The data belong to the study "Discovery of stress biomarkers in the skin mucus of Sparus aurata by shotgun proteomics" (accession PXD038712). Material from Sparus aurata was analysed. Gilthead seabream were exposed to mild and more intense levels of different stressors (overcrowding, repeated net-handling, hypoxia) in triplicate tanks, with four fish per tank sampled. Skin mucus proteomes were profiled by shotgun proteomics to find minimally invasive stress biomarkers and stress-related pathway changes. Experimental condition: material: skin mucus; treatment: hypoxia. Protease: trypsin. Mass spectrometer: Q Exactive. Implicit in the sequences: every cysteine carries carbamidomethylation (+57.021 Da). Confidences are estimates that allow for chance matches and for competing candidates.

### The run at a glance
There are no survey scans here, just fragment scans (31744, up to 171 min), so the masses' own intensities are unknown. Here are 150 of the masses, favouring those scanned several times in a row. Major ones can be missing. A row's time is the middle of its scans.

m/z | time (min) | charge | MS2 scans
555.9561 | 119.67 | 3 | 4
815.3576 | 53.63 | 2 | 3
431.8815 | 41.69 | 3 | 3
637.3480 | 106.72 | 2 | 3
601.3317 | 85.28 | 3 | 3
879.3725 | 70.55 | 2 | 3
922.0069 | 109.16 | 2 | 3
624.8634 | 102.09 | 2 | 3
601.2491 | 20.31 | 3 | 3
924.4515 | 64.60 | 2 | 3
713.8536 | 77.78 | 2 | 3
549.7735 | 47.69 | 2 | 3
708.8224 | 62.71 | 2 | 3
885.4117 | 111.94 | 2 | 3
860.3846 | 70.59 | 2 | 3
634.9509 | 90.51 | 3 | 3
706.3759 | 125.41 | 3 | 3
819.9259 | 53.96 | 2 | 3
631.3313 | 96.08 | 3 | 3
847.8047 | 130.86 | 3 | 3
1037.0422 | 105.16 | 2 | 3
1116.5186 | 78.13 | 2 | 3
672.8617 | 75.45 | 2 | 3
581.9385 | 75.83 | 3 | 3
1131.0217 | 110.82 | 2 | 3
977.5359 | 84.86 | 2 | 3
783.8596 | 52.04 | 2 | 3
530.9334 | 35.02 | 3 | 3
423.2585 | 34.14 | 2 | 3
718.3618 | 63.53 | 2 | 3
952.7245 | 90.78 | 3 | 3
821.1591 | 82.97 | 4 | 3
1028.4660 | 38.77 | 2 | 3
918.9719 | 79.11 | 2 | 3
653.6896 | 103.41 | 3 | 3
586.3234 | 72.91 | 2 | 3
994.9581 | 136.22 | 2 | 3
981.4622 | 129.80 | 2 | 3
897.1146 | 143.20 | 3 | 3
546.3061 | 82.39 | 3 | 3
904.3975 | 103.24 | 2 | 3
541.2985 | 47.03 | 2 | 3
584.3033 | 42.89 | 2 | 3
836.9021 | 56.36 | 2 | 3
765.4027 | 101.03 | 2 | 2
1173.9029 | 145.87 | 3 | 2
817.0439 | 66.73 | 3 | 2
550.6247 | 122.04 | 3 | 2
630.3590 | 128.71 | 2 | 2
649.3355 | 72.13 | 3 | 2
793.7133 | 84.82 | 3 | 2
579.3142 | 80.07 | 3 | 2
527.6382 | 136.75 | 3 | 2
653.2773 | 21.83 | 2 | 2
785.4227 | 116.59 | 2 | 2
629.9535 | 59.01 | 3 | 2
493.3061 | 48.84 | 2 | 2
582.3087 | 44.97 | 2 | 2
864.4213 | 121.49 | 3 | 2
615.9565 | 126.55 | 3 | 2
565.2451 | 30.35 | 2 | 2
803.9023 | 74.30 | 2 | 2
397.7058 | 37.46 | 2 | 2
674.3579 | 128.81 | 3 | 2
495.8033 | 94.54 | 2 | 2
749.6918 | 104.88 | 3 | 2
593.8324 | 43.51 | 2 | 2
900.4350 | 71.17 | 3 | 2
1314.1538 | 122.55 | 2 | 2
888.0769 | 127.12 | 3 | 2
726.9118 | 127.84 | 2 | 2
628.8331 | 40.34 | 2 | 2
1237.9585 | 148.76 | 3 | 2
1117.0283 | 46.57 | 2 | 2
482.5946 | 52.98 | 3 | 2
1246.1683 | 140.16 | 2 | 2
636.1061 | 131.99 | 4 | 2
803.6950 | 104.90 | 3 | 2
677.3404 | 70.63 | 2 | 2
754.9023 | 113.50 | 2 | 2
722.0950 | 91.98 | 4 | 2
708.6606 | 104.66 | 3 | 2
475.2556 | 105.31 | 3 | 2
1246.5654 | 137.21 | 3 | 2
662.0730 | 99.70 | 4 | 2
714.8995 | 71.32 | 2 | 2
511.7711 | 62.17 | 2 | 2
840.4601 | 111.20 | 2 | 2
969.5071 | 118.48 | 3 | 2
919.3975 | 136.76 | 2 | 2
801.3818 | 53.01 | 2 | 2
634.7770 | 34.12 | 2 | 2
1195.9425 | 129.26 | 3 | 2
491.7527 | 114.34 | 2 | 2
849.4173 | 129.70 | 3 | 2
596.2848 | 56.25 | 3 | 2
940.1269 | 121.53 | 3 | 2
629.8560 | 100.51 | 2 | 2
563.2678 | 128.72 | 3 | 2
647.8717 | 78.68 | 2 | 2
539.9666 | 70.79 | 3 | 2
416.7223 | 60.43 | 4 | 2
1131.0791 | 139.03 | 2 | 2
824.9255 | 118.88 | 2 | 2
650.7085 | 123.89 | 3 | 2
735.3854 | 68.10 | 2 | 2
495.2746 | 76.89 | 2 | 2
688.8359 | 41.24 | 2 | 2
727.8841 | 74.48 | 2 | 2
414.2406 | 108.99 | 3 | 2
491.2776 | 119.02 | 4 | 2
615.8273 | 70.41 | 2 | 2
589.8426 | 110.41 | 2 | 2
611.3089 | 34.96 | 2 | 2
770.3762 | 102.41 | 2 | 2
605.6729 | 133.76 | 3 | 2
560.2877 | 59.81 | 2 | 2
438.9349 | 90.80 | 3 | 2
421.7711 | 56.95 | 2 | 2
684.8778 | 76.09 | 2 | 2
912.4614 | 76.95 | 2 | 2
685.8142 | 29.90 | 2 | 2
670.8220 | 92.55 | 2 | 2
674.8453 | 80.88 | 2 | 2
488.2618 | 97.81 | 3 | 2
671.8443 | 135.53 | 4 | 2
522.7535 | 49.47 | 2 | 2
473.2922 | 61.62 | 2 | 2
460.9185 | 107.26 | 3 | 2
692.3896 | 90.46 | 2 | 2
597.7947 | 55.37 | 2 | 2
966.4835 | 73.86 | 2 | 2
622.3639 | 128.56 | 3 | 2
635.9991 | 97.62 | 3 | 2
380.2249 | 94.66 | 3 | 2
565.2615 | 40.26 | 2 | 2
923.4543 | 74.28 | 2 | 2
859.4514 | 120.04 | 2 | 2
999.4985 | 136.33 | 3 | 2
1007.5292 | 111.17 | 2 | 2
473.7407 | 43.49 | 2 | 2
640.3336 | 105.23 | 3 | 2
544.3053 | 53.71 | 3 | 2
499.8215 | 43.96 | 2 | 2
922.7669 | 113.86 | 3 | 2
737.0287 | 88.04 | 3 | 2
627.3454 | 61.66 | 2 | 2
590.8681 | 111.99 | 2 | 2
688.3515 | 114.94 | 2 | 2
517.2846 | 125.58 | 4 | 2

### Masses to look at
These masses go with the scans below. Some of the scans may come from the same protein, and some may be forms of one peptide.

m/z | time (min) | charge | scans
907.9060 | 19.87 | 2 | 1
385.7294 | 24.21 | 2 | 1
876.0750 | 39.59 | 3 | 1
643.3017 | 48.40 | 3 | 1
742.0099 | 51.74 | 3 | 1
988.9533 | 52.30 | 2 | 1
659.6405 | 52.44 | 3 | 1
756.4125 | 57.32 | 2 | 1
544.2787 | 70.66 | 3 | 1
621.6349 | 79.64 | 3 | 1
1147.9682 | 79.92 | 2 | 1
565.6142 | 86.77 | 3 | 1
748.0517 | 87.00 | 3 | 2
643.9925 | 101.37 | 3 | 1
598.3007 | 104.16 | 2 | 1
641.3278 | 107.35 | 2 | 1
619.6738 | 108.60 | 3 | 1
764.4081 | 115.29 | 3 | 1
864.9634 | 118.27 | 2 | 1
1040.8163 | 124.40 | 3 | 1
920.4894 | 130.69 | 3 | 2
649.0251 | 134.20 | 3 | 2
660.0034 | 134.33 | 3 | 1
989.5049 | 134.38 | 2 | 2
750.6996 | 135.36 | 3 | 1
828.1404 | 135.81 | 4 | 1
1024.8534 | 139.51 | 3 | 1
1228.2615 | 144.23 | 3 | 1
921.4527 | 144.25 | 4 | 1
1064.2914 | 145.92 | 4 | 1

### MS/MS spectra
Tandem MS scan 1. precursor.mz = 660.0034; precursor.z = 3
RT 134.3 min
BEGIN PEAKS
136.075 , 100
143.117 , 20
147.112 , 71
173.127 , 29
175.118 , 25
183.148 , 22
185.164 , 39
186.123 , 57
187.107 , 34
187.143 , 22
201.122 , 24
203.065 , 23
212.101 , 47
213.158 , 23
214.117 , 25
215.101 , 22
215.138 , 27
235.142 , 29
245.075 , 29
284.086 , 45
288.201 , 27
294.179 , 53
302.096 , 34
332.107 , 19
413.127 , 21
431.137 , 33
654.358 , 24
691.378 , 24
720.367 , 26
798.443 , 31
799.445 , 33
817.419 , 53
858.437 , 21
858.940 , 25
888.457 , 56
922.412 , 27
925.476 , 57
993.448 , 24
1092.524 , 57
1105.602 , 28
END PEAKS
Likeliest peptide: NVTVQADDPISFMQLTAK
Match probability: 60%
What each peak is: 147.112 = y1, 186.123 = a2, 201.122 = y2-17, 214.117 = b2, 302.096 = int. ADD, 691.378 = y6, 922.412 = b9-18, 925.476 = y8

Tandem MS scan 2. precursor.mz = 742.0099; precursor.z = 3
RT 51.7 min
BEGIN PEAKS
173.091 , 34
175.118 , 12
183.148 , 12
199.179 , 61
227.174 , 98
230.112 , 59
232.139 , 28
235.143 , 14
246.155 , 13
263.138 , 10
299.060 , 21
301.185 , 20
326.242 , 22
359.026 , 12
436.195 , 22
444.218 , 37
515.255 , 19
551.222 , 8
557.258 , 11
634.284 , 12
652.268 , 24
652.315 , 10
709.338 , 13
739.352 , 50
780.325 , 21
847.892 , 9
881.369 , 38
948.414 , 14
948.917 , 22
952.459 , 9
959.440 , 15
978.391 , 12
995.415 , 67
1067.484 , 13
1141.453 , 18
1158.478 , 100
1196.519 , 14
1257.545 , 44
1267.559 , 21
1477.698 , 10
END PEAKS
Likeliest peptide: TAGVSDTDPIAEDAQTHAPDGR
Match probability: 99%
What each peak is: 173.091 = b2, 175.118 = y1, 230.112 = b3, 232.139 = y2, 444.218 = y4, 515.255 = y5, 634.284 = y12(2+), 652.315 = y6, 739.352 = y14(2+), 948.414 = y18(2+), 948.917 = y18(2+) iso1, 952.459 = y9, 1067.484 = y10, 1196.519 = y11, 1267.559 = y12, 1477.698 = y14

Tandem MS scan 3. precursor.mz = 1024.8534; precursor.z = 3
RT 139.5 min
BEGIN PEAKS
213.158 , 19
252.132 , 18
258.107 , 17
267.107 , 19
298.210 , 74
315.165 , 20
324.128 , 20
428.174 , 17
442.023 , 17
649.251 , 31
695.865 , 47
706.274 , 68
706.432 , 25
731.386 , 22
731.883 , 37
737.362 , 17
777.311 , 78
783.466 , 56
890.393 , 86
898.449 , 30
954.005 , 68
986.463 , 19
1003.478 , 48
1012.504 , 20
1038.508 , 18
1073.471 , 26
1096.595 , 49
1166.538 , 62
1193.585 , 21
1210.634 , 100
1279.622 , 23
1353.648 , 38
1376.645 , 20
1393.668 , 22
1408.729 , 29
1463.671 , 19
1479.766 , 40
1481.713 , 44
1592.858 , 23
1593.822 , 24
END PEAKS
Likeliest peptide: VVVLESRPTDNPTALSNLYILAGHENSY
Match probability: 90%
What each peak is: 213.158 = int. VL, 267.107 = int. HE, 298.210 = b3, 315.165 = int. LSN, 324.128 = int. GHE, 428.174 = int. PTDN, 649.251 = y5, 695.865 = b13-18(2+), 706.274 = y6, 731.386 = b14-18(2+), 731.883 = b14-18(2+) iso1, 777.311 = y7, 783.466 = b7, 890.393 = y8, 954.005 = b18(2+), 1003.478 = y9, 1096.595 = b10, 1166.538 = y10, 1210.634 = b11, 1279.622 = y11, 1376.645 = y12-17, 1393.668 = y12, 1408.729 = b13, 1463.671 = y13-17, 1479.766 = b14, 1592.858 = b15

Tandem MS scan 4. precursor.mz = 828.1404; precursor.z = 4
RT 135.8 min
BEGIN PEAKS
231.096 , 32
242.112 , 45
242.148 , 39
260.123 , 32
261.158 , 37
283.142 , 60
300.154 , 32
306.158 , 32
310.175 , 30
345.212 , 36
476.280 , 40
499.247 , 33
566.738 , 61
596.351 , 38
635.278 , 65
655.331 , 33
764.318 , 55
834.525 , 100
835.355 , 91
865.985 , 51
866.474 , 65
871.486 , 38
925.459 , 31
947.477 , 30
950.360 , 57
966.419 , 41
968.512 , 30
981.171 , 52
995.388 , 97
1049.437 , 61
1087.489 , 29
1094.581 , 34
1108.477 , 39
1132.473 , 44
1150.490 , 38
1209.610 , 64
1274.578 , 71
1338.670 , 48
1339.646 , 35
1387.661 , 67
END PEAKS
Likeliest peptide: no reliable match

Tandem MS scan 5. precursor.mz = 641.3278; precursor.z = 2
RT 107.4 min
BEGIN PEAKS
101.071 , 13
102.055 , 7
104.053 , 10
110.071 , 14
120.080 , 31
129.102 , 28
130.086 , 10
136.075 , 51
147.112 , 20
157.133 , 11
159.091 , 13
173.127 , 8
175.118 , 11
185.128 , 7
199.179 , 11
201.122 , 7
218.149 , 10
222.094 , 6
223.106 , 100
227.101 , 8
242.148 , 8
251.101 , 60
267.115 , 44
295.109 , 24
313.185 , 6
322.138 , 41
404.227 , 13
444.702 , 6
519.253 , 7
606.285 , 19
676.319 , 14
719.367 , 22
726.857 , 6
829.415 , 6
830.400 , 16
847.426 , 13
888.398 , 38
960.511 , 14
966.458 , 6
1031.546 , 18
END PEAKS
Likeliest peptide: SYALQLSDWAK
Match probability: 99%
What each peak is: 101.071 = immonium Q, 129.102 = y1-18, 130.086 = y1-17, 136.075 = immonium Y, 147.112 = y1, 157.133 = int. AL-28, 159.091 = immonium W, 185.128 = int. AL, 201.122 = y2-17, 218.149 = y2, 223.106 = a2, 242.148 = int. LQ, 251.101 = b2, 313.185 = int. ALQ, 322.138 = b3, 404.227 = y3, 519.253 = y4, 606.285 = y5, 719.367 = y6, 829.415 = y7-18, 830.400 = y7-17, 847.426 = y7, 960.511 = y8, 1031.546 = y9

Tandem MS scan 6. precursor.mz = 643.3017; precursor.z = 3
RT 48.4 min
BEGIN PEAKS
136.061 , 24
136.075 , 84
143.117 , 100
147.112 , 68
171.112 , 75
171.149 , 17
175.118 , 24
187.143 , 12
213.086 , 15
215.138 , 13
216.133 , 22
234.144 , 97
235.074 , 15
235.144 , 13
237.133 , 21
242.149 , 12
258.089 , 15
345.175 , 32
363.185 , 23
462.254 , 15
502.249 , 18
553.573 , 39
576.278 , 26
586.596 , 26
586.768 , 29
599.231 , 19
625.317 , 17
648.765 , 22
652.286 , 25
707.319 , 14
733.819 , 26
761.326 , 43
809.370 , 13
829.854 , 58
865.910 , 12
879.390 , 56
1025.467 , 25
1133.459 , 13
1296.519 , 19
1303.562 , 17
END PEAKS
Likeliest peptide: AVVHYRDDESMYVESK
Match probability: 99%
What each peak is: 136.075 = immonium Y, 143.117 = a2, 147.112 = y1, 171.112 = b2, 216.133 = y2-18, 234.144 = y2, 237.133 = int. VH, 345.175 = y3-18, 363.185 = y3, 462.254 = y4, 553.573 = y13(3+), 586.596 = y14(3+), 586.768 = b10(2+), 625.317 = y5, 652.286 = b11(2+), 733.819 = b12(2+), 761.326 = y12(2+), 829.854 = y13(2+), 879.390 = y14(2+), 1303.562 = b11

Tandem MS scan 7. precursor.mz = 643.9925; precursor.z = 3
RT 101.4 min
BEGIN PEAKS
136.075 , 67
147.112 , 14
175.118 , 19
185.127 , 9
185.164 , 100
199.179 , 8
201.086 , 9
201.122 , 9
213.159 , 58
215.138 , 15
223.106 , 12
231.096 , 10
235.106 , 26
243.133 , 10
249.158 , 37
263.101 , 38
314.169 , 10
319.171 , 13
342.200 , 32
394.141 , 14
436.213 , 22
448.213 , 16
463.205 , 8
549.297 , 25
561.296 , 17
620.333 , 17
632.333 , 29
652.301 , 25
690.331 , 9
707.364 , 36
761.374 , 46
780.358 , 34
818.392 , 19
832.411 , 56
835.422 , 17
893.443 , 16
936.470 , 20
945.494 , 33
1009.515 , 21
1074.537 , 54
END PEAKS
Likeliest peptide: LVTEMGTYVTQSALSSSR
Match probability: 90%
What each peak is: 136.075 = immonium Y, 175.118 = y1, 185.164 = a2, 213.159 = b2, 436.213 = y4, 549.297 = y5, 620.333 = y6, 707.364 = y7, 818.392 = y8-17, 835.422 = y8, 936.470 = y9

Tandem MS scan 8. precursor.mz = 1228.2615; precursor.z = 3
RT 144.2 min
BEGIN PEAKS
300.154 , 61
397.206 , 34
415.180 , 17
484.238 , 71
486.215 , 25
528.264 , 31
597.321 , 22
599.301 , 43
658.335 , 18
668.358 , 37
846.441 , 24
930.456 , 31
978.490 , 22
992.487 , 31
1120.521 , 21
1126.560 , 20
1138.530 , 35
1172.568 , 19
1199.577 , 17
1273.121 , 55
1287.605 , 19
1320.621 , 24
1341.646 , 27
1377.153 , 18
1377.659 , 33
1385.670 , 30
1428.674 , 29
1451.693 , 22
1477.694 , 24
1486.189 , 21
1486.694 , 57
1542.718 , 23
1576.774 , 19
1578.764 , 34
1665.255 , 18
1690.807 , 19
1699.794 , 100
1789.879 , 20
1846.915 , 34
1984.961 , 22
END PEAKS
Likeliest peptide: ALDLDALDSSHPIEVNVGHPSEVDEIFDAISYSK
Match probability: 99%
What each peak is: 300.154 = b3, 397.206 = y3, 415.180 = int. DLDA, 484.238 = y4, 528.264 = b5, 597.321 = y5, 599.301 = b6, 668.358 = y6, 930.456 = y8, 992.487 = b19(2+), 1120.521 = b11-18, 1138.530 = b11, 1172.568 = y10, 1273.121 = y23(2+), 1287.605 = y11, 1320.621 = b25(2+), 1341.646 = y24(2+), 1377.153 = b26(2+), 1377.659 = b26(2+) iso1, 1428.674 = y26(2+), 1477.694 = b14, 1486.189 = y27(2+), 1486.694 = y27(2+) iso1, 1542.718 = y28(2+), 1576.774 = b15, 1690.807 = b16, 1699.794 = y15, 1789.879 = b17, 1846.915 = b18

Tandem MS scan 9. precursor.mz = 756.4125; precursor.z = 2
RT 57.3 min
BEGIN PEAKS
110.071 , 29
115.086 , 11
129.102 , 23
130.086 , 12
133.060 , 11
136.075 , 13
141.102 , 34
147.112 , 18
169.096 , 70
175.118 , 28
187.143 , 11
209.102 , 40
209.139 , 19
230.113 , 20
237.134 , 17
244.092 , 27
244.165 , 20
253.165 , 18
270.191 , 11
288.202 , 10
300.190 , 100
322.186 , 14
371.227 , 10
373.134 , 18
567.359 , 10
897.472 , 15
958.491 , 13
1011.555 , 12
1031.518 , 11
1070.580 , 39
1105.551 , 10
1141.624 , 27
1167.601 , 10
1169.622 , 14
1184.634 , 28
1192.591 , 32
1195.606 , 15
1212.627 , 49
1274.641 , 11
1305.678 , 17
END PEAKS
Likeliest peptide: TAAASVQVQVEPVGR
Match probability: 60%
What each peak is: 175.118 = y1, 1011.555 = y9

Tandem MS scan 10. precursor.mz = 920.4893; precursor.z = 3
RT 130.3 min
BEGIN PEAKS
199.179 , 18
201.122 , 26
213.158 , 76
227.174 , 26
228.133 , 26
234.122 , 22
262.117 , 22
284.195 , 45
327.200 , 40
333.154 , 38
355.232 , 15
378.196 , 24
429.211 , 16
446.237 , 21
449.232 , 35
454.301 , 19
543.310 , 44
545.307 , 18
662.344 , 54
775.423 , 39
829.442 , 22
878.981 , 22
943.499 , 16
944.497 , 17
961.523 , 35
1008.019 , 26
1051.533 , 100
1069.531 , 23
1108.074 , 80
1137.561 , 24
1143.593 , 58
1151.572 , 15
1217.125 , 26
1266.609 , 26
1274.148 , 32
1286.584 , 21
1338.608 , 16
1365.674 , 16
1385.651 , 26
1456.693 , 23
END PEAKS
Likeliest peptide: VLNFALSEEVRPQDTVSVIGGVAGSSK
Match probability: 99%
What each peak is: 201.122 = int. LS, 213.158 = b2, 228.133 = int. LN, 234.122 = int. NF-28, 262.117 = int. NF, 327.200 = b3, 333.154 = int. NFA, 378.196 = y4, 446.237 = int. LNFA, 449.232 = y5, 545.307 = b5, 662.344 = y8, 775.423 = y9, 829.442 = y17(2+), 878.981 = y18(2+), 943.499 = y19(2+), 944.497 = y11-17, 961.523 = y11, 1008.019 = y20(2+), 1051.533 = y21(2+), 1108.074 = y22(2+), 1143.593 = y23(2+), 1217.125 = y24(2+), 1274.148 = y25(2+)

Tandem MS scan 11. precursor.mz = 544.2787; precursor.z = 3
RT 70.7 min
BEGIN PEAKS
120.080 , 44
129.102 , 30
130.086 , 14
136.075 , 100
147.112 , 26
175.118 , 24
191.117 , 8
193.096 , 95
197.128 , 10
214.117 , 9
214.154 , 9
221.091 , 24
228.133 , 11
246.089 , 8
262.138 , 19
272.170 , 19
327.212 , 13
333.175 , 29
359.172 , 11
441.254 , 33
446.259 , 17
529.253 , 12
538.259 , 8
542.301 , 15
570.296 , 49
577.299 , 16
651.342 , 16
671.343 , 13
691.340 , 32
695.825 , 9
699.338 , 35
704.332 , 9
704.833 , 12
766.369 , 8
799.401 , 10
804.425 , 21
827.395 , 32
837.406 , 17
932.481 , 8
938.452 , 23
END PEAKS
Likeliest peptide: RGLNEEQLNMLADK
Match probability: 99%
What each peak is: 129.102 = y1-18, 130.086 = y1-17, 147.112 = y1, 262.138 = y2, 327.212 = b3, 333.175 = y3, 359.172 = int. LNM, 441.254 = b4, 446.259 = y4, 542.301 = a5, 570.296 = b5, 577.299 = y5, 671.343 = a6, 691.340 = y6, 699.338 = b6, 799.401 = a7, 804.425 = y7, 827.395 = b7, 932.481 = y8

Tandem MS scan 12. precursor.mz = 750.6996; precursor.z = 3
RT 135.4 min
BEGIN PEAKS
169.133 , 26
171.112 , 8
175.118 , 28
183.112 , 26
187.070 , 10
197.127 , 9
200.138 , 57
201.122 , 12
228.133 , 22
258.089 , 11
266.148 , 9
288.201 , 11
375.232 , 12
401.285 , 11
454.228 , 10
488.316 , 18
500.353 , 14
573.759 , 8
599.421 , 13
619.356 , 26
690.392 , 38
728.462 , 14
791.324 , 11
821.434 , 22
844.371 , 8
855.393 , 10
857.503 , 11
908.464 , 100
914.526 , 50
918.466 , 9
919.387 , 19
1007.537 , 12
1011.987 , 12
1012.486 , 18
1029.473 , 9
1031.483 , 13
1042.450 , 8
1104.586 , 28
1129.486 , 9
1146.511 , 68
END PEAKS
Likeliest peptide: NLQDRFQEDPVSMAMIISR
Match probability: 90%
What each peak is: 169.133 = int. PV-28, 175.118 = y1, 183.112 = int. IS-18, 197.127 = int. PV, 200.138 = a2, 201.122 = int. IS, 228.133 = b2, 375.232 = y3, 488.316 = y4, 573.759 = b9(2+), 619.356 = y5, 690.392 = y6, 821.434 = y7, 908.464 = y8, 1007.537 = y9, 1011.987 = y17(2+), 1012.486 = y17(2+) iso1, 1031.483 = b8, 1104.586 = y10, 1129.486 = b9-17, 1146.511 = b9

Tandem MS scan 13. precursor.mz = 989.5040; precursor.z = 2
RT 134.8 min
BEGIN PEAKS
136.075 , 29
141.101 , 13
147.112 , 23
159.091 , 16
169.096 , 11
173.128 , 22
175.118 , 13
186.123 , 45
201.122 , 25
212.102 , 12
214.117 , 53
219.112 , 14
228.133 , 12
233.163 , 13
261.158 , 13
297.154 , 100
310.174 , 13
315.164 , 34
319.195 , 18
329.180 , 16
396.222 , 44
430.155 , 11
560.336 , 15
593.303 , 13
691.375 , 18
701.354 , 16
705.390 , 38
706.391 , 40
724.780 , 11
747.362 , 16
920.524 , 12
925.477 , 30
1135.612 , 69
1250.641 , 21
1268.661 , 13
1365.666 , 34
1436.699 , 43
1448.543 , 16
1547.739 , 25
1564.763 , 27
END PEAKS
Likeliest peptide: NVTVQADDPISFMQLTAK
Match probability: 99%
What each peak is: 147.112 = y1, 186.123 = a2, 201.122 = y2-17, 214.117 = b2, 228.133 = int. VQ, 297.154 = b3-18, 315.164 = b3, 319.195 = y3, 329.180 = int. TVQ, 396.222 = b4-18, 430.155 = int. QADD, 560.336 = y5, 691.375 = y6, 925.477 = y8, 1135.612 = y10, 1250.641 = y11, 1365.666 = y12, 1436.699 = y13, 1547.739 = y14-17, 1564.763 = y14

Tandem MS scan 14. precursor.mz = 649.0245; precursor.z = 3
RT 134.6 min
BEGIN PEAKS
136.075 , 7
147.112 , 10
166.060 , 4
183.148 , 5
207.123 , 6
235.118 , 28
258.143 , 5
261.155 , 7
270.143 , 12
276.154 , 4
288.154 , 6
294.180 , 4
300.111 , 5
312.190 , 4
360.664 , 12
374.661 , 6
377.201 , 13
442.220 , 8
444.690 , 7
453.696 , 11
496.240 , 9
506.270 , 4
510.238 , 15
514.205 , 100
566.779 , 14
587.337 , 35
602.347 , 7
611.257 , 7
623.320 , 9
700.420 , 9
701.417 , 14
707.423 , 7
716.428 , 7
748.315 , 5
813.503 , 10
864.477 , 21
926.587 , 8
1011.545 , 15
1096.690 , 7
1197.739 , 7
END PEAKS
Likeliest peptide: unknown

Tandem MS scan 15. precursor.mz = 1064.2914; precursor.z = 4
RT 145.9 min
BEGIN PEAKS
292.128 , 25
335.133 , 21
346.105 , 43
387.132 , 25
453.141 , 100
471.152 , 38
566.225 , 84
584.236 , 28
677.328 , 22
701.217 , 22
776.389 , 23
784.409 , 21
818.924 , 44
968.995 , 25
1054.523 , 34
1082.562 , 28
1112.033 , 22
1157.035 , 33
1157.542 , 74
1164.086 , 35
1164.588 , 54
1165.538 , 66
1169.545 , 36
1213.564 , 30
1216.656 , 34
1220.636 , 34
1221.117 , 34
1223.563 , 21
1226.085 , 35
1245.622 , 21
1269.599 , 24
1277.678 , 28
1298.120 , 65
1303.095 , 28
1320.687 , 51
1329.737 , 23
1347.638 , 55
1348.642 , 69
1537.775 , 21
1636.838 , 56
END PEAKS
Likeliest peptide: VYGNFLVSTEAGYNVSLLYDLDALPANKDEVVHQAGMLK
Match probability: 60%
What each peak is: 292.128 = int. AGY, 335.133 = int. YGN, 677.328 = b6-17, 776.389 = y21(3+), 784.409 = y7, 818.924 = y15(2+), 1082.562 = y20(2+), 1164.086 = y21(2+), 1164.588 = y21(2+) iso1, 1220.636 = y22(2+), 1320.687 = y24(2+), 1636.838 = y15

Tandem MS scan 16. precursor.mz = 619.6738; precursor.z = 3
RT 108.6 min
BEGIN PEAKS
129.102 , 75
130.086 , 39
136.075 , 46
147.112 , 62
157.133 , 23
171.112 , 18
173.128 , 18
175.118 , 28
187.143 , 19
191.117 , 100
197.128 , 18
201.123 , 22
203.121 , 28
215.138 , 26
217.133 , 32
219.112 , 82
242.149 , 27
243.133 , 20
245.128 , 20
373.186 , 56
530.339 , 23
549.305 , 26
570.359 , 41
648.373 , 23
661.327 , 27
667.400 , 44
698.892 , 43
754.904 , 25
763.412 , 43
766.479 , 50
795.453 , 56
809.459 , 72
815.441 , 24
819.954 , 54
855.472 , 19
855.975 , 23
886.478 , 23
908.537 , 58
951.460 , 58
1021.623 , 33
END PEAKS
Likeliest peptide: FALENNFLLQHNIRK
Match probability: 99%
What each peak is: 129.102 = y1-18, 130.086 = y1-17, 147.112 = y1, 191.117 = a2, 215.138 = int. LE-28, 219.112 = b2, 242.149 = int. LQ, 243.133 = int. LE, 530.339 = y4, 667.400 = y5, 698.892 = y11(2+), 754.904 = y12-17(2+), 763.412 = y12(2+), 795.453 = y6, 819.954 = y13(2+), 855.472 = y14(2+), 855.975 = y14(2+) iso1, 908.537 = y7, 1021.623 = y8
Likely co-fragmented peptide: LNRLPSAGVGDMVMATVK (3+, m/z 620.34): 549.305 = y5, 648.373 = y6, 809.459 = b8, 951.460 = y9

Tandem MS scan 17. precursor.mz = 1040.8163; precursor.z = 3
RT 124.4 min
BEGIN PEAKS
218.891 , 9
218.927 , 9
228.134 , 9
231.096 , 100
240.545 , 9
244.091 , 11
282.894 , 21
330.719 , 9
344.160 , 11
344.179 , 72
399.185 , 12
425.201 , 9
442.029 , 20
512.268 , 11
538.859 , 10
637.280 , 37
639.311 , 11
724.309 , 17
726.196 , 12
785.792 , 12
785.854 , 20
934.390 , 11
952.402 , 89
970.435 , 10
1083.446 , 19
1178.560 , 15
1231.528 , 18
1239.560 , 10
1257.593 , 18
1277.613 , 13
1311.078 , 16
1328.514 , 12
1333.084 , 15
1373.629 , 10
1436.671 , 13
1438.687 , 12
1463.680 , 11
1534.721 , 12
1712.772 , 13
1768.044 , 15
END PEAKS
Likeliest peptide: TELISVSEVHPSRLQDNMMPMSPDDYK picked at isotope +1
Match probability: 35%
Alternatives: TELISVSEVHPSRLQ(+0.98)DNMMPMSPDDYK (35%); TELISVSEVHPSRLQDN(+0.98)MMPMSPDDYK (20%)
A deamidated peptide is hard to tell from a heavier isotope of the unmodified one.
What each peak is, assuming the first: 231.096 = b2, 244.091 = int. QD, 344.179 = b3, 425.201 = y3, 637.280 = y5, 724.309 = y6, 934.390 = y8-18, 952.402 = y8, 1083.446 = y9, 1328.514 = y11, 1436.671 = y25-17(2+)

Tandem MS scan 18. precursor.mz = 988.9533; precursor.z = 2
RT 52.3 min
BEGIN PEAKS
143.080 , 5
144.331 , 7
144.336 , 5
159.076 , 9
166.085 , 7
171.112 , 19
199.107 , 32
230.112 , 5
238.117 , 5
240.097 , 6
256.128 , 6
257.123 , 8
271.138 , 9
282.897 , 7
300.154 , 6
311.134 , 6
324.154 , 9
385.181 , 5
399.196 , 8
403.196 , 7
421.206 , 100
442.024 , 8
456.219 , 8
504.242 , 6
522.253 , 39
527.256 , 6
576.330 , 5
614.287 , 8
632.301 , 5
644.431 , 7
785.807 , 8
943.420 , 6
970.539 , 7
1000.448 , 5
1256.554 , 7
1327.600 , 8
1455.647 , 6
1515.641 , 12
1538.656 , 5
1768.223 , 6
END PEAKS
Likeliest peptide: AAQQGASSGGQGQQAQTPTGF
Match probability: 99%
What each peak is: 143.080 = b2, 159.076 = int. AS, 166.085 = y1, 171.112 = int. TP-28, 199.107 = int. TP, 230.112 = int. QT, 238.117 = int. PTG-18, 256.128 = int. PTG, 257.123 = int. QQ, 271.138 = b3, 300.154 = int. TPT, 324.154 = y3, 385.181 = int. AQQG, 399.196 = b4, 403.196 = y4-18, 421.206 = y4, 456.219 = b5, 504.242 = y5-18, 522.253 = y5, 527.256 = b6, 614.287 = b7, 632.301 = y6-18, 943.420 = b11, 1000.448 = b12, 1256.554 = b14, 1327.600 = b15, 1455.647 = b16

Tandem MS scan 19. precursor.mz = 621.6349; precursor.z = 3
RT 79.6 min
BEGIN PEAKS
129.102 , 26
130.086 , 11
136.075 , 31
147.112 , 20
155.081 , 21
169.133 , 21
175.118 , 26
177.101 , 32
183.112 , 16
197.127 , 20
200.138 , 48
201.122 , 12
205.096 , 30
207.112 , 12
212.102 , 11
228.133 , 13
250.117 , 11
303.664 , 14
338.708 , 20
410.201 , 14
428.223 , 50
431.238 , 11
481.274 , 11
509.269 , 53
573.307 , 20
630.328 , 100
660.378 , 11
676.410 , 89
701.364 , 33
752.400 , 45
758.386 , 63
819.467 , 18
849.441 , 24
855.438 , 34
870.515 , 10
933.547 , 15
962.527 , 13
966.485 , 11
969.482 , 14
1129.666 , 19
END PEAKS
Likeliest peptide: GFVGNSFGGAGGPGAGGNNIR
Match probability: 90%
What each peak is: 175.118 = y1, 177.101 = a2, 205.096 = b2, 212.102 = int. GGP, 428.223 = y9(2+), 573.307 = y5, 630.328 = y6, 701.364 = y7, 758.386 = y8, 855.438 = y9, 969.482 = y11

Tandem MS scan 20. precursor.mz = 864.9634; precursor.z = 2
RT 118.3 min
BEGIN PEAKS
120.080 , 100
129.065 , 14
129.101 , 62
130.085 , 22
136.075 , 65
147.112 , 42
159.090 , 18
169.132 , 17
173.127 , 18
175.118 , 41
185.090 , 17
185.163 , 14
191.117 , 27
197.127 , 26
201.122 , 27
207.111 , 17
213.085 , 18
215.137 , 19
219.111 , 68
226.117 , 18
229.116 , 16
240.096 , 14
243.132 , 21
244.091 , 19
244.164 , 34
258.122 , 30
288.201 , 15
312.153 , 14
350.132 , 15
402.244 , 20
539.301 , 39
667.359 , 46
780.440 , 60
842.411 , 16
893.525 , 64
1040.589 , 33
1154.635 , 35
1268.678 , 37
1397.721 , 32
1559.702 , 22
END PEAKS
Against scan 16, the neutral mass is about 128.09 Da lighter. Recurring here: scan 16's b2. Shifted by that mass: scan 16's y4 to 402.244 (y3 here), y5 to 539.301 (y4 here), y6 to 667.359 (y5 here), y7 to 780.440 (y6 here), y8 to 893.525 (y7 here).
Likeliest peptide: FALENNFLLQHNIR
Match probability: 99%
What each peak is: 120.080 = immonium F, 175.118 = y1, 191.117 = a2, 215.137 = int. LE-28, 219.111 = b2, 243.132 = int. LE, 244.091 = int. EN, 288.201 = y2, 402.244 = y3, 539.301 = y4, 667.359 = y5, 780.440 = y6, 893.525 = y7, 1040.589 = y8, 1154.635 = y9, 1268.678 = y10, 1397.721 = y11

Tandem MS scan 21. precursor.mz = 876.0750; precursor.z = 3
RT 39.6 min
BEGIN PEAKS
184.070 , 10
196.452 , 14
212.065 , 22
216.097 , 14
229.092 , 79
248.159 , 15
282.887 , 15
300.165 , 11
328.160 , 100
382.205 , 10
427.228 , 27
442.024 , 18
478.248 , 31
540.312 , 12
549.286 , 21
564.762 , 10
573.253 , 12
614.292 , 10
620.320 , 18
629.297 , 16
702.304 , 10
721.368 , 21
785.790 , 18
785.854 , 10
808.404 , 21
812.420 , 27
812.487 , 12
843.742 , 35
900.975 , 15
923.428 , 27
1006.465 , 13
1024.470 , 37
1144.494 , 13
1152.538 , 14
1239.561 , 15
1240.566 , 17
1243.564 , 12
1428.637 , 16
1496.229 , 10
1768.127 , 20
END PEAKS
Likeliest peptide: NNVVLNSESNGASTSQTDSTAATETK
Match probability: 99%
What each peak is: 212.065 = b2-17, 216.097 = int. SQ, 229.092 = b2, 248.159 = y2, 300.165 = a3, 328.160 = b3, 427.228 = b4, 478.248 = y4, 540.312 = b5, 549.286 = y5, 620.320 = y6, 721.368 = y7, 808.404 = y8, 923.428 = y9, 1006.465 = y10-18, 1024.470 = y10, 1152.538 = y11, 1239.561 = y12, 1240.566 = y12 iso1

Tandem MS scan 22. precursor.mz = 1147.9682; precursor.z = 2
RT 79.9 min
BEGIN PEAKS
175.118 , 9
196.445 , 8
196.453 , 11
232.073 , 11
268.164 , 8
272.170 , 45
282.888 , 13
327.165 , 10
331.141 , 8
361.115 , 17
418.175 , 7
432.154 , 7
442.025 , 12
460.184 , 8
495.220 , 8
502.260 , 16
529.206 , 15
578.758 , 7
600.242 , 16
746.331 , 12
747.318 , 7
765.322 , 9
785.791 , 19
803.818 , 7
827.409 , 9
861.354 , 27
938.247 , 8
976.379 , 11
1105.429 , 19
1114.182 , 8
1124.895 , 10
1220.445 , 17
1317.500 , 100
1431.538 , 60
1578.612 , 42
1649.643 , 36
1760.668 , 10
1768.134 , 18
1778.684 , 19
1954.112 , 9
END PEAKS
Likeliest peptide: VSVCAEAFNPDEDDEDTEPR
Match probability: 99%
What each peak is: 175.118 = y1, 232.073 = int. CA, 268.164 = b3-18, 272.170 = y2, 331.141 = int. VCA, 361.115 = int. CAE, 418.175 = int. SVCA, 432.154 = int. CAEA, 460.184 = int. VCAE, 502.260 = y4, 746.331 = y6, 861.354 = y7, 976.379 = y8, 1105.429 = y9, 1220.445 = y10, 1317.500 = y11, 1431.538 = y12, 1578.612 = y13, 1649.643 = y14, 1760.668 = y15-18, 1778.684 = y15

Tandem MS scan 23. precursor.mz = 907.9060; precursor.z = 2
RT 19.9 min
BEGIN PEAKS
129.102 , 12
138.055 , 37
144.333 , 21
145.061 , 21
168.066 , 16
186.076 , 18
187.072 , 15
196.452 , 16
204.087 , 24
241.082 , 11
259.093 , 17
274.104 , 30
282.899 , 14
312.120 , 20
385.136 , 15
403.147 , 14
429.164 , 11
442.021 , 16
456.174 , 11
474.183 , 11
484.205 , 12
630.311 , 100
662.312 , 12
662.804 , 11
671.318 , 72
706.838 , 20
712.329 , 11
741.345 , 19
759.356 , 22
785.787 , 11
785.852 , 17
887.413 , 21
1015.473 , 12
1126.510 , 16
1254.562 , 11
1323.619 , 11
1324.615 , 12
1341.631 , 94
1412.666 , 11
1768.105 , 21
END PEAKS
Likeliest peptide: SGEEAPTQQQEPEQEK
Match probability: 99%
What each peak is: 129.102 = y1-18, 145.061 = b2, 187.072 = int. GE, 241.082 = int. EE-18, 259.093 = int. EE, 274.104 = b3, 385.136 = b4-18, 403.147 = b4, 456.174 = b5-18, 474.183 = b5, 484.205 = int. QEPE, 630.311 = y5, 662.312 = y11-18(2+), 662.804 = y11-17(2+), 671.318 = y11(2+), 706.838 = y12(2+), 712.329 = int. PTQQQE, 741.345 = y6-18, 759.356 = y6, 887.413 = y7, 1015.473 = y8, 1126.510 = y9-17, 1323.619 = y11-18, 1324.615 = y11-17, 1341.631 = y11, 1412.666 = y12

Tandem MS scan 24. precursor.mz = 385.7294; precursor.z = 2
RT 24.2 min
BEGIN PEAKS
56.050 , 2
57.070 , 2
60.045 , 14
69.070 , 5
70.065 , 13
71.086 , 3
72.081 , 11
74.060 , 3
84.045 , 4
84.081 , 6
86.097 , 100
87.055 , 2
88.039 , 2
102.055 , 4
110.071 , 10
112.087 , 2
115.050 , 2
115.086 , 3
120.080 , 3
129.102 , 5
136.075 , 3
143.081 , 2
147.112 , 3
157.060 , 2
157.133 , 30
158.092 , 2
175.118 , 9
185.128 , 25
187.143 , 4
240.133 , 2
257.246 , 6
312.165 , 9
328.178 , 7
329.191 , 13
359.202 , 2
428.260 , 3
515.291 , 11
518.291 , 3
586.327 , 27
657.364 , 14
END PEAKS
Likeliest peptide: IAASVPGR
Match probability: 99%
What each peak is: 60.045 = immonium S, 70.065 = immonium P, 72.081 = immonium V, 86.097 = immonium L/I, 112.087 = immonium R-17, 115.086 = int. AA-28, 143.081 = int. AA, 157.133 = a2, 158.092 = y1-17, 175.118 = y1, 185.128 = b2, 312.165 = y3-17, 329.191 = y3, 428.260 = y4, 515.291 = y5, 586.327 = y6, 657.364 = y7

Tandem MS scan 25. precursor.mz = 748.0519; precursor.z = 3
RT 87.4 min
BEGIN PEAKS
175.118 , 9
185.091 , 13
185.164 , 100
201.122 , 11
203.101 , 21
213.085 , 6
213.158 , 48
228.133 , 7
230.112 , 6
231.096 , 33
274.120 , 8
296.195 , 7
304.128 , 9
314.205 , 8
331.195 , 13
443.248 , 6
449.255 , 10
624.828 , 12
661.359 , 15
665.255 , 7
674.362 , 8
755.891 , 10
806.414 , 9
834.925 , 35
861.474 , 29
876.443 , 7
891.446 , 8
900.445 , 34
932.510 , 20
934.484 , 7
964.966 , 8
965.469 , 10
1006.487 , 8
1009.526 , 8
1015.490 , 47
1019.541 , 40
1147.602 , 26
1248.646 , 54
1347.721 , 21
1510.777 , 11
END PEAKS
Relative to scan 7, the neutral mass is about 312.18 Da heavier. Shared peaks include scan 7's b2. Shifted by that mass: scan 7's y5 to 861.474 (y8 here), y6 to 932.510 (y9 here), y7 to 1019.541 (y10 here), y8 to 1147.602 (y11 here), y9 to 1248.646 (y12 here).
Likeliest peptide: LVTEMGTYVTQSALSSSRPSK
Match probability: 99%
What each peak is: 185.091 = int. PS, 185.164 = a2, 201.122 = int. VT, 203.101 = int. TE-28, 213.085 = int. TE-18, 213.158 = b2, 230.112 = int. TQ, 231.096 = int. TE, 296.195 = b3-18, 314.205 = b3, 331.195 = y3, 443.248 = b4, 624.828 = y12(2+), 661.359 = y6, 674.362 = y13(2+), 755.891 = y14(2+), 806.414 = y15(2+), 834.925 = y16(2+), 861.474 = y8, 891.446 = y17-18(2+), 900.445 = y17(2+), 932.510 = y9, 964.966 = y18(2+), 965.469 = y18(2+) iso1, 1006.487 = y19-18(2+), 1015.490 = y19(2+), 1019.541 = y10, 1147.602 = y11, 1248.646 = y12, 1347.721 = y13, 1510.777 = y14

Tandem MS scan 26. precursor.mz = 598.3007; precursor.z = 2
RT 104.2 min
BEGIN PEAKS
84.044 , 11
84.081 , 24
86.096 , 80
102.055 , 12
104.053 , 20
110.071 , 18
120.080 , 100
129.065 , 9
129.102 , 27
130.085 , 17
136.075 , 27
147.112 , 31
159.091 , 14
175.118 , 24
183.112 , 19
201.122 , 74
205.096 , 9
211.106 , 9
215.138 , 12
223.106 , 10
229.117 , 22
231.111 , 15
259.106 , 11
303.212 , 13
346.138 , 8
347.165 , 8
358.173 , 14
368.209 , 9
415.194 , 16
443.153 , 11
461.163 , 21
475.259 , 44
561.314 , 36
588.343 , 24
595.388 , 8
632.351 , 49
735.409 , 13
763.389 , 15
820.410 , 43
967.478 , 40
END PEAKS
Likeliest peptide: EVFGMAGMVVR
Match probability: 99%
What each peak is: 84.044 = immonium E-18, 102.055 = a1, 104.053 = immonium M, 120.080 = immonium F, 129.065 = int. AG, 175.118 = y1, 201.122 = a2, 205.096 = int. FG, 211.106 = b2-18, 229.117 = b2, 358.173 = b3-18, 415.194 = b4-18, 561.314 = y5, 632.351 = y6, 763.389 = y7, 820.410 = y8, 967.478 = y9

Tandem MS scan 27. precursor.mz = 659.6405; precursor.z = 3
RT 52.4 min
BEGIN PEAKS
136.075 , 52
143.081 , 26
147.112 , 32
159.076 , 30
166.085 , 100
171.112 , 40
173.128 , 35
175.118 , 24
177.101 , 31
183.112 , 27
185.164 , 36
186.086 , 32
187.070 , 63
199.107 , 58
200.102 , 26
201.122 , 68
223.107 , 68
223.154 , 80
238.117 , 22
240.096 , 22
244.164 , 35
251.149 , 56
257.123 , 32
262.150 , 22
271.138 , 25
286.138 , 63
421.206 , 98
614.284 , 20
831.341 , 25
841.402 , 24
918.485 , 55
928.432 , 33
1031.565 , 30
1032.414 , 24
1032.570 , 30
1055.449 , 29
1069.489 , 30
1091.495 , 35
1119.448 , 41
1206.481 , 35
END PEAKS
Same neutral mass as scan 18, in a different charge state and at about the same time. The peaks in common include that scan's b2, b3, b7, y1 and y4.
Likeliest peptide: AAQQGASSGGQGQQAQTPTGF
Match probability: 90%
What each peak is: 143.081 = b2, 166.085 = y1, 223.107 = y2, 257.123 = int. QGA, 271.138 = b3, 421.206 = y4, 614.284 = b7

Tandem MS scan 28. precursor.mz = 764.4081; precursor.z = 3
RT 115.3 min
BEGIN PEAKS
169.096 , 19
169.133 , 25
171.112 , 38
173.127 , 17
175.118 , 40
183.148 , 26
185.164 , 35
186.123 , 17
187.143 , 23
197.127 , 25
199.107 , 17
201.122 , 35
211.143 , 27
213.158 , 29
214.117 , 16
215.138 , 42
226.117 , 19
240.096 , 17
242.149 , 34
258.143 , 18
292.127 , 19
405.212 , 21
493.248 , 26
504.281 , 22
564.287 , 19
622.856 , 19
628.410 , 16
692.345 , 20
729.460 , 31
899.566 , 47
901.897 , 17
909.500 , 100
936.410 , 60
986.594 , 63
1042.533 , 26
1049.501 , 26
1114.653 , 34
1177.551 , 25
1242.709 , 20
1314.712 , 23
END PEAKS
Likeliest peptide: HGVAQAQEDIQQSGLTQLLVR
Match probability: 99%
What each peak is: 175.118 = y1, 258.143 = int. SGL, 493.248 = b5, 564.287 = b6, 628.410 = y5, 692.345 = b7, 729.460 = y6, 899.566 = y8, 936.410 = b9, 986.594 = y9, 1049.501 = b10, 1114.653 = y10, 1177.551 = b11, 1242.709 = y11

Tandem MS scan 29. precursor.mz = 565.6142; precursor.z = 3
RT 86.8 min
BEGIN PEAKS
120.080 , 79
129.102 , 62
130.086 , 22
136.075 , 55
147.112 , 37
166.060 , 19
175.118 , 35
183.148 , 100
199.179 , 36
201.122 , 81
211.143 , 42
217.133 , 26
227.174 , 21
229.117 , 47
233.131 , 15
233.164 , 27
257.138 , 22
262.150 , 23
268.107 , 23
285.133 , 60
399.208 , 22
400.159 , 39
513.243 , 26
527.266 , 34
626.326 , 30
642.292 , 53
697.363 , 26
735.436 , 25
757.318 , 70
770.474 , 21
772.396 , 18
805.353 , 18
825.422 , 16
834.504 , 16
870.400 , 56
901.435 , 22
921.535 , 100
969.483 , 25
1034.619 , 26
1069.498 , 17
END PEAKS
Likeliest peptide: FHDLLAQLDDQHSR
Match probability: 99%
What each peak is: 120.080 = immonium F, 175.118 = y1, 199.179 = int. LL-28, 201.122 = int. DL-28, 227.174 = int. LL, 229.117 = int. DL, 257.138 = a2, 262.150 = y2, 285.133 = b2, 399.208 = y3, 400.159 = b3, 513.243 = b4, 527.266 = y4, 626.326 = b5, 642.292 = y5, 697.363 = b6, 757.318 = y6, 825.422 = b7, 870.400 = y7, 1069.498 = y9

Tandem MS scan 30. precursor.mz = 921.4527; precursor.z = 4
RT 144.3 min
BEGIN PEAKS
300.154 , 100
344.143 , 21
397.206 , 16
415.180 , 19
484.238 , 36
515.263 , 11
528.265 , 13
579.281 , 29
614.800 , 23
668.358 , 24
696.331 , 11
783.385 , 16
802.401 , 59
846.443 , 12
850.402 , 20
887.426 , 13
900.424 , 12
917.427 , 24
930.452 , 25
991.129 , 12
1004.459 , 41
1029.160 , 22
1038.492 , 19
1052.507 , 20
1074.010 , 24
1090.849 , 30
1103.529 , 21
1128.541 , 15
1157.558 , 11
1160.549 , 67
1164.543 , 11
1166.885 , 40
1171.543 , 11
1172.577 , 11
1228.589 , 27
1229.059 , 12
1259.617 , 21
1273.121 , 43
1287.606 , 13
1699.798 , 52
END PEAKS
The same neutral mass as scan 8, in a different charge state and at about the same time. The peaks in common include scan 8's y3, y4, y6, y8, y10, y11, y15 and y23(2+).
Likeliest peptide: ALDLDALDSSHPIEVNVGHPSEVDEIFDAISYSK
Match probability: 90%
What each peak is: 300.154 = b3, 344.143 = int. DLD, 397.206 = y3, 415.180 = int. DLDA, 484.238 = y4, 528.265 = b5, 668.358 = y6, 783.385 = y7, 850.402 = y15(2+), 930.452 = y8, 991.129 = y27(3+), 1052.507 = y29(3+), 1090.849 = y30(3+), 1103.529 = y20(2+), 1128.541 = y31(3+), 1166.885 = y32(3+), 1172.577 = y10, 1273.121 = y23(2+), 1287.606 = y11, 1699.798 = y15

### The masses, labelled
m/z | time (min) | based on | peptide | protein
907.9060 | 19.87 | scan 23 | SGEEAPTQQQEPEQEK | VAT1
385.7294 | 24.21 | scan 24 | IAASVPGR | DNAJC2
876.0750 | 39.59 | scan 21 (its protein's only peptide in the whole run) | NNVVLNSESNGASTSQTDSTAATETK | UHRF2 (rests on one peptide)
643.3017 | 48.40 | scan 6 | AVVHYRDDESMYVESK | ARPC2
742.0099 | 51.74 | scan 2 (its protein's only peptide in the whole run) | TAGVSDTDPIAEDAQTHAPDGR | EPSTI1 (rests on one peptide)
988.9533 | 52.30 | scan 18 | AAQQGASSGGQGQQAQTPTGF | CSNK1A1
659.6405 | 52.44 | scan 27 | AAQQGASSGGQGQQAQTPTGF | CSNK1A1
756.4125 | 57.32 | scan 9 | TAAASVQVQVEPVGR (uncertain) | DNAJC2, if the peptide is right
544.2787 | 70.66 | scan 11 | RGLNEEQLNMLADK | STAT1
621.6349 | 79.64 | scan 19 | GFVGNSFGGAGGPGAGGNNIR | HNRNPM
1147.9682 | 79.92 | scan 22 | VSVCAEAFNPDEDDEDTEPR | PRKAR2A
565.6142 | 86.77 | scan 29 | FHDLLAQLDDQHSR | STAT1
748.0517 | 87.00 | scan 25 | LVTEMGTYVTQSALSSSRPSK | COPB1
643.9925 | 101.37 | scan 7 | LVTEMGTYVTQSALSSSR | COPB1
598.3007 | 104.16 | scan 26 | EVFGMAGMVVR | HNRNPM
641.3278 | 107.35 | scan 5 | SYALQLSDWAK | PACSIN3
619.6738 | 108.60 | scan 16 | FALENNFLLQHNIRK | STAT1
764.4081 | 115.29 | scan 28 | HGVAQAQEDIQQSGLTQLLVR | ZZEF1
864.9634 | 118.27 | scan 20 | FALENNFLLQHNIR | STAT1
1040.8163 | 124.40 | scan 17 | TELISVSEVHPSRLQDNMMPMSPDDYK picked at isotope +1 (uncertain) | STAT1
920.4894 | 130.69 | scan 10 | VLNFALSEEVRPQDTVSVIGGVAGSSK | NPEPPS
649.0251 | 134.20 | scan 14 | not assigned | -
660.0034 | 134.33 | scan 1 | NVTVQADDPISFMQLTAK (uncertain) | COPB1, if the peptide is right
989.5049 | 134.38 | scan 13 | NVTVQADDPISFMQLTAK | COPB1
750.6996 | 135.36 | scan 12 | NLQDRFQEDPVSMAMIISR | STAT1
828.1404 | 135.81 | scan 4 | not assigned | -
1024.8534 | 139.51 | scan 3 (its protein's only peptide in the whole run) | VVVLESRPTDNPTALSNLYILAGHENSY | MAP4K5 (rests on one peptide)
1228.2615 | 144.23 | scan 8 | ALDLDALDSSHPIEVNVGHPSEVDEIFDAISYSK | NPEPPS
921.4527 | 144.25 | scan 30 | ALDLDALDSSHPIEVNVGHPSEVDEIFDAISYSK | NPEPPS
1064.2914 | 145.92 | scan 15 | VYGNFLVSTEAGYNVSLLYDLDALPANKDEVVHQAGMLK (uncertain) | ARPC2, if the peptide is right

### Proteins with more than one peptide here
- Scans 7, 13 and 25: 3 peptides of Coatomer subunit beta (COPB1, A0A671UWT9). These scans cover residues 514-534 and 662-679 of its 953 residues. Scan 1 may belong here too.
- Scans 8, 10 and 30: 2 peptides of Aminopeptidase (NPEPPS, A0A671TTU8). These scans cover residues 429-462 and 817-843 of its 939 residues.
- Scans 11, 12, 16, 17, 20 and 29: 6 peptides of Signal transducer and activator of transcription (STAT1, A0A671XHP9). These scans cover residues 57-85, 89-107, 508-521 and 700-726 of its 763 residues.
- Scans 19 and 26: 2 peptides of Heterogeneous nuclear ribonucleoprotein M (HNRNPM, A0A671YYM3). These scans cover residues 240-250 and 602-622 of its 702 residues.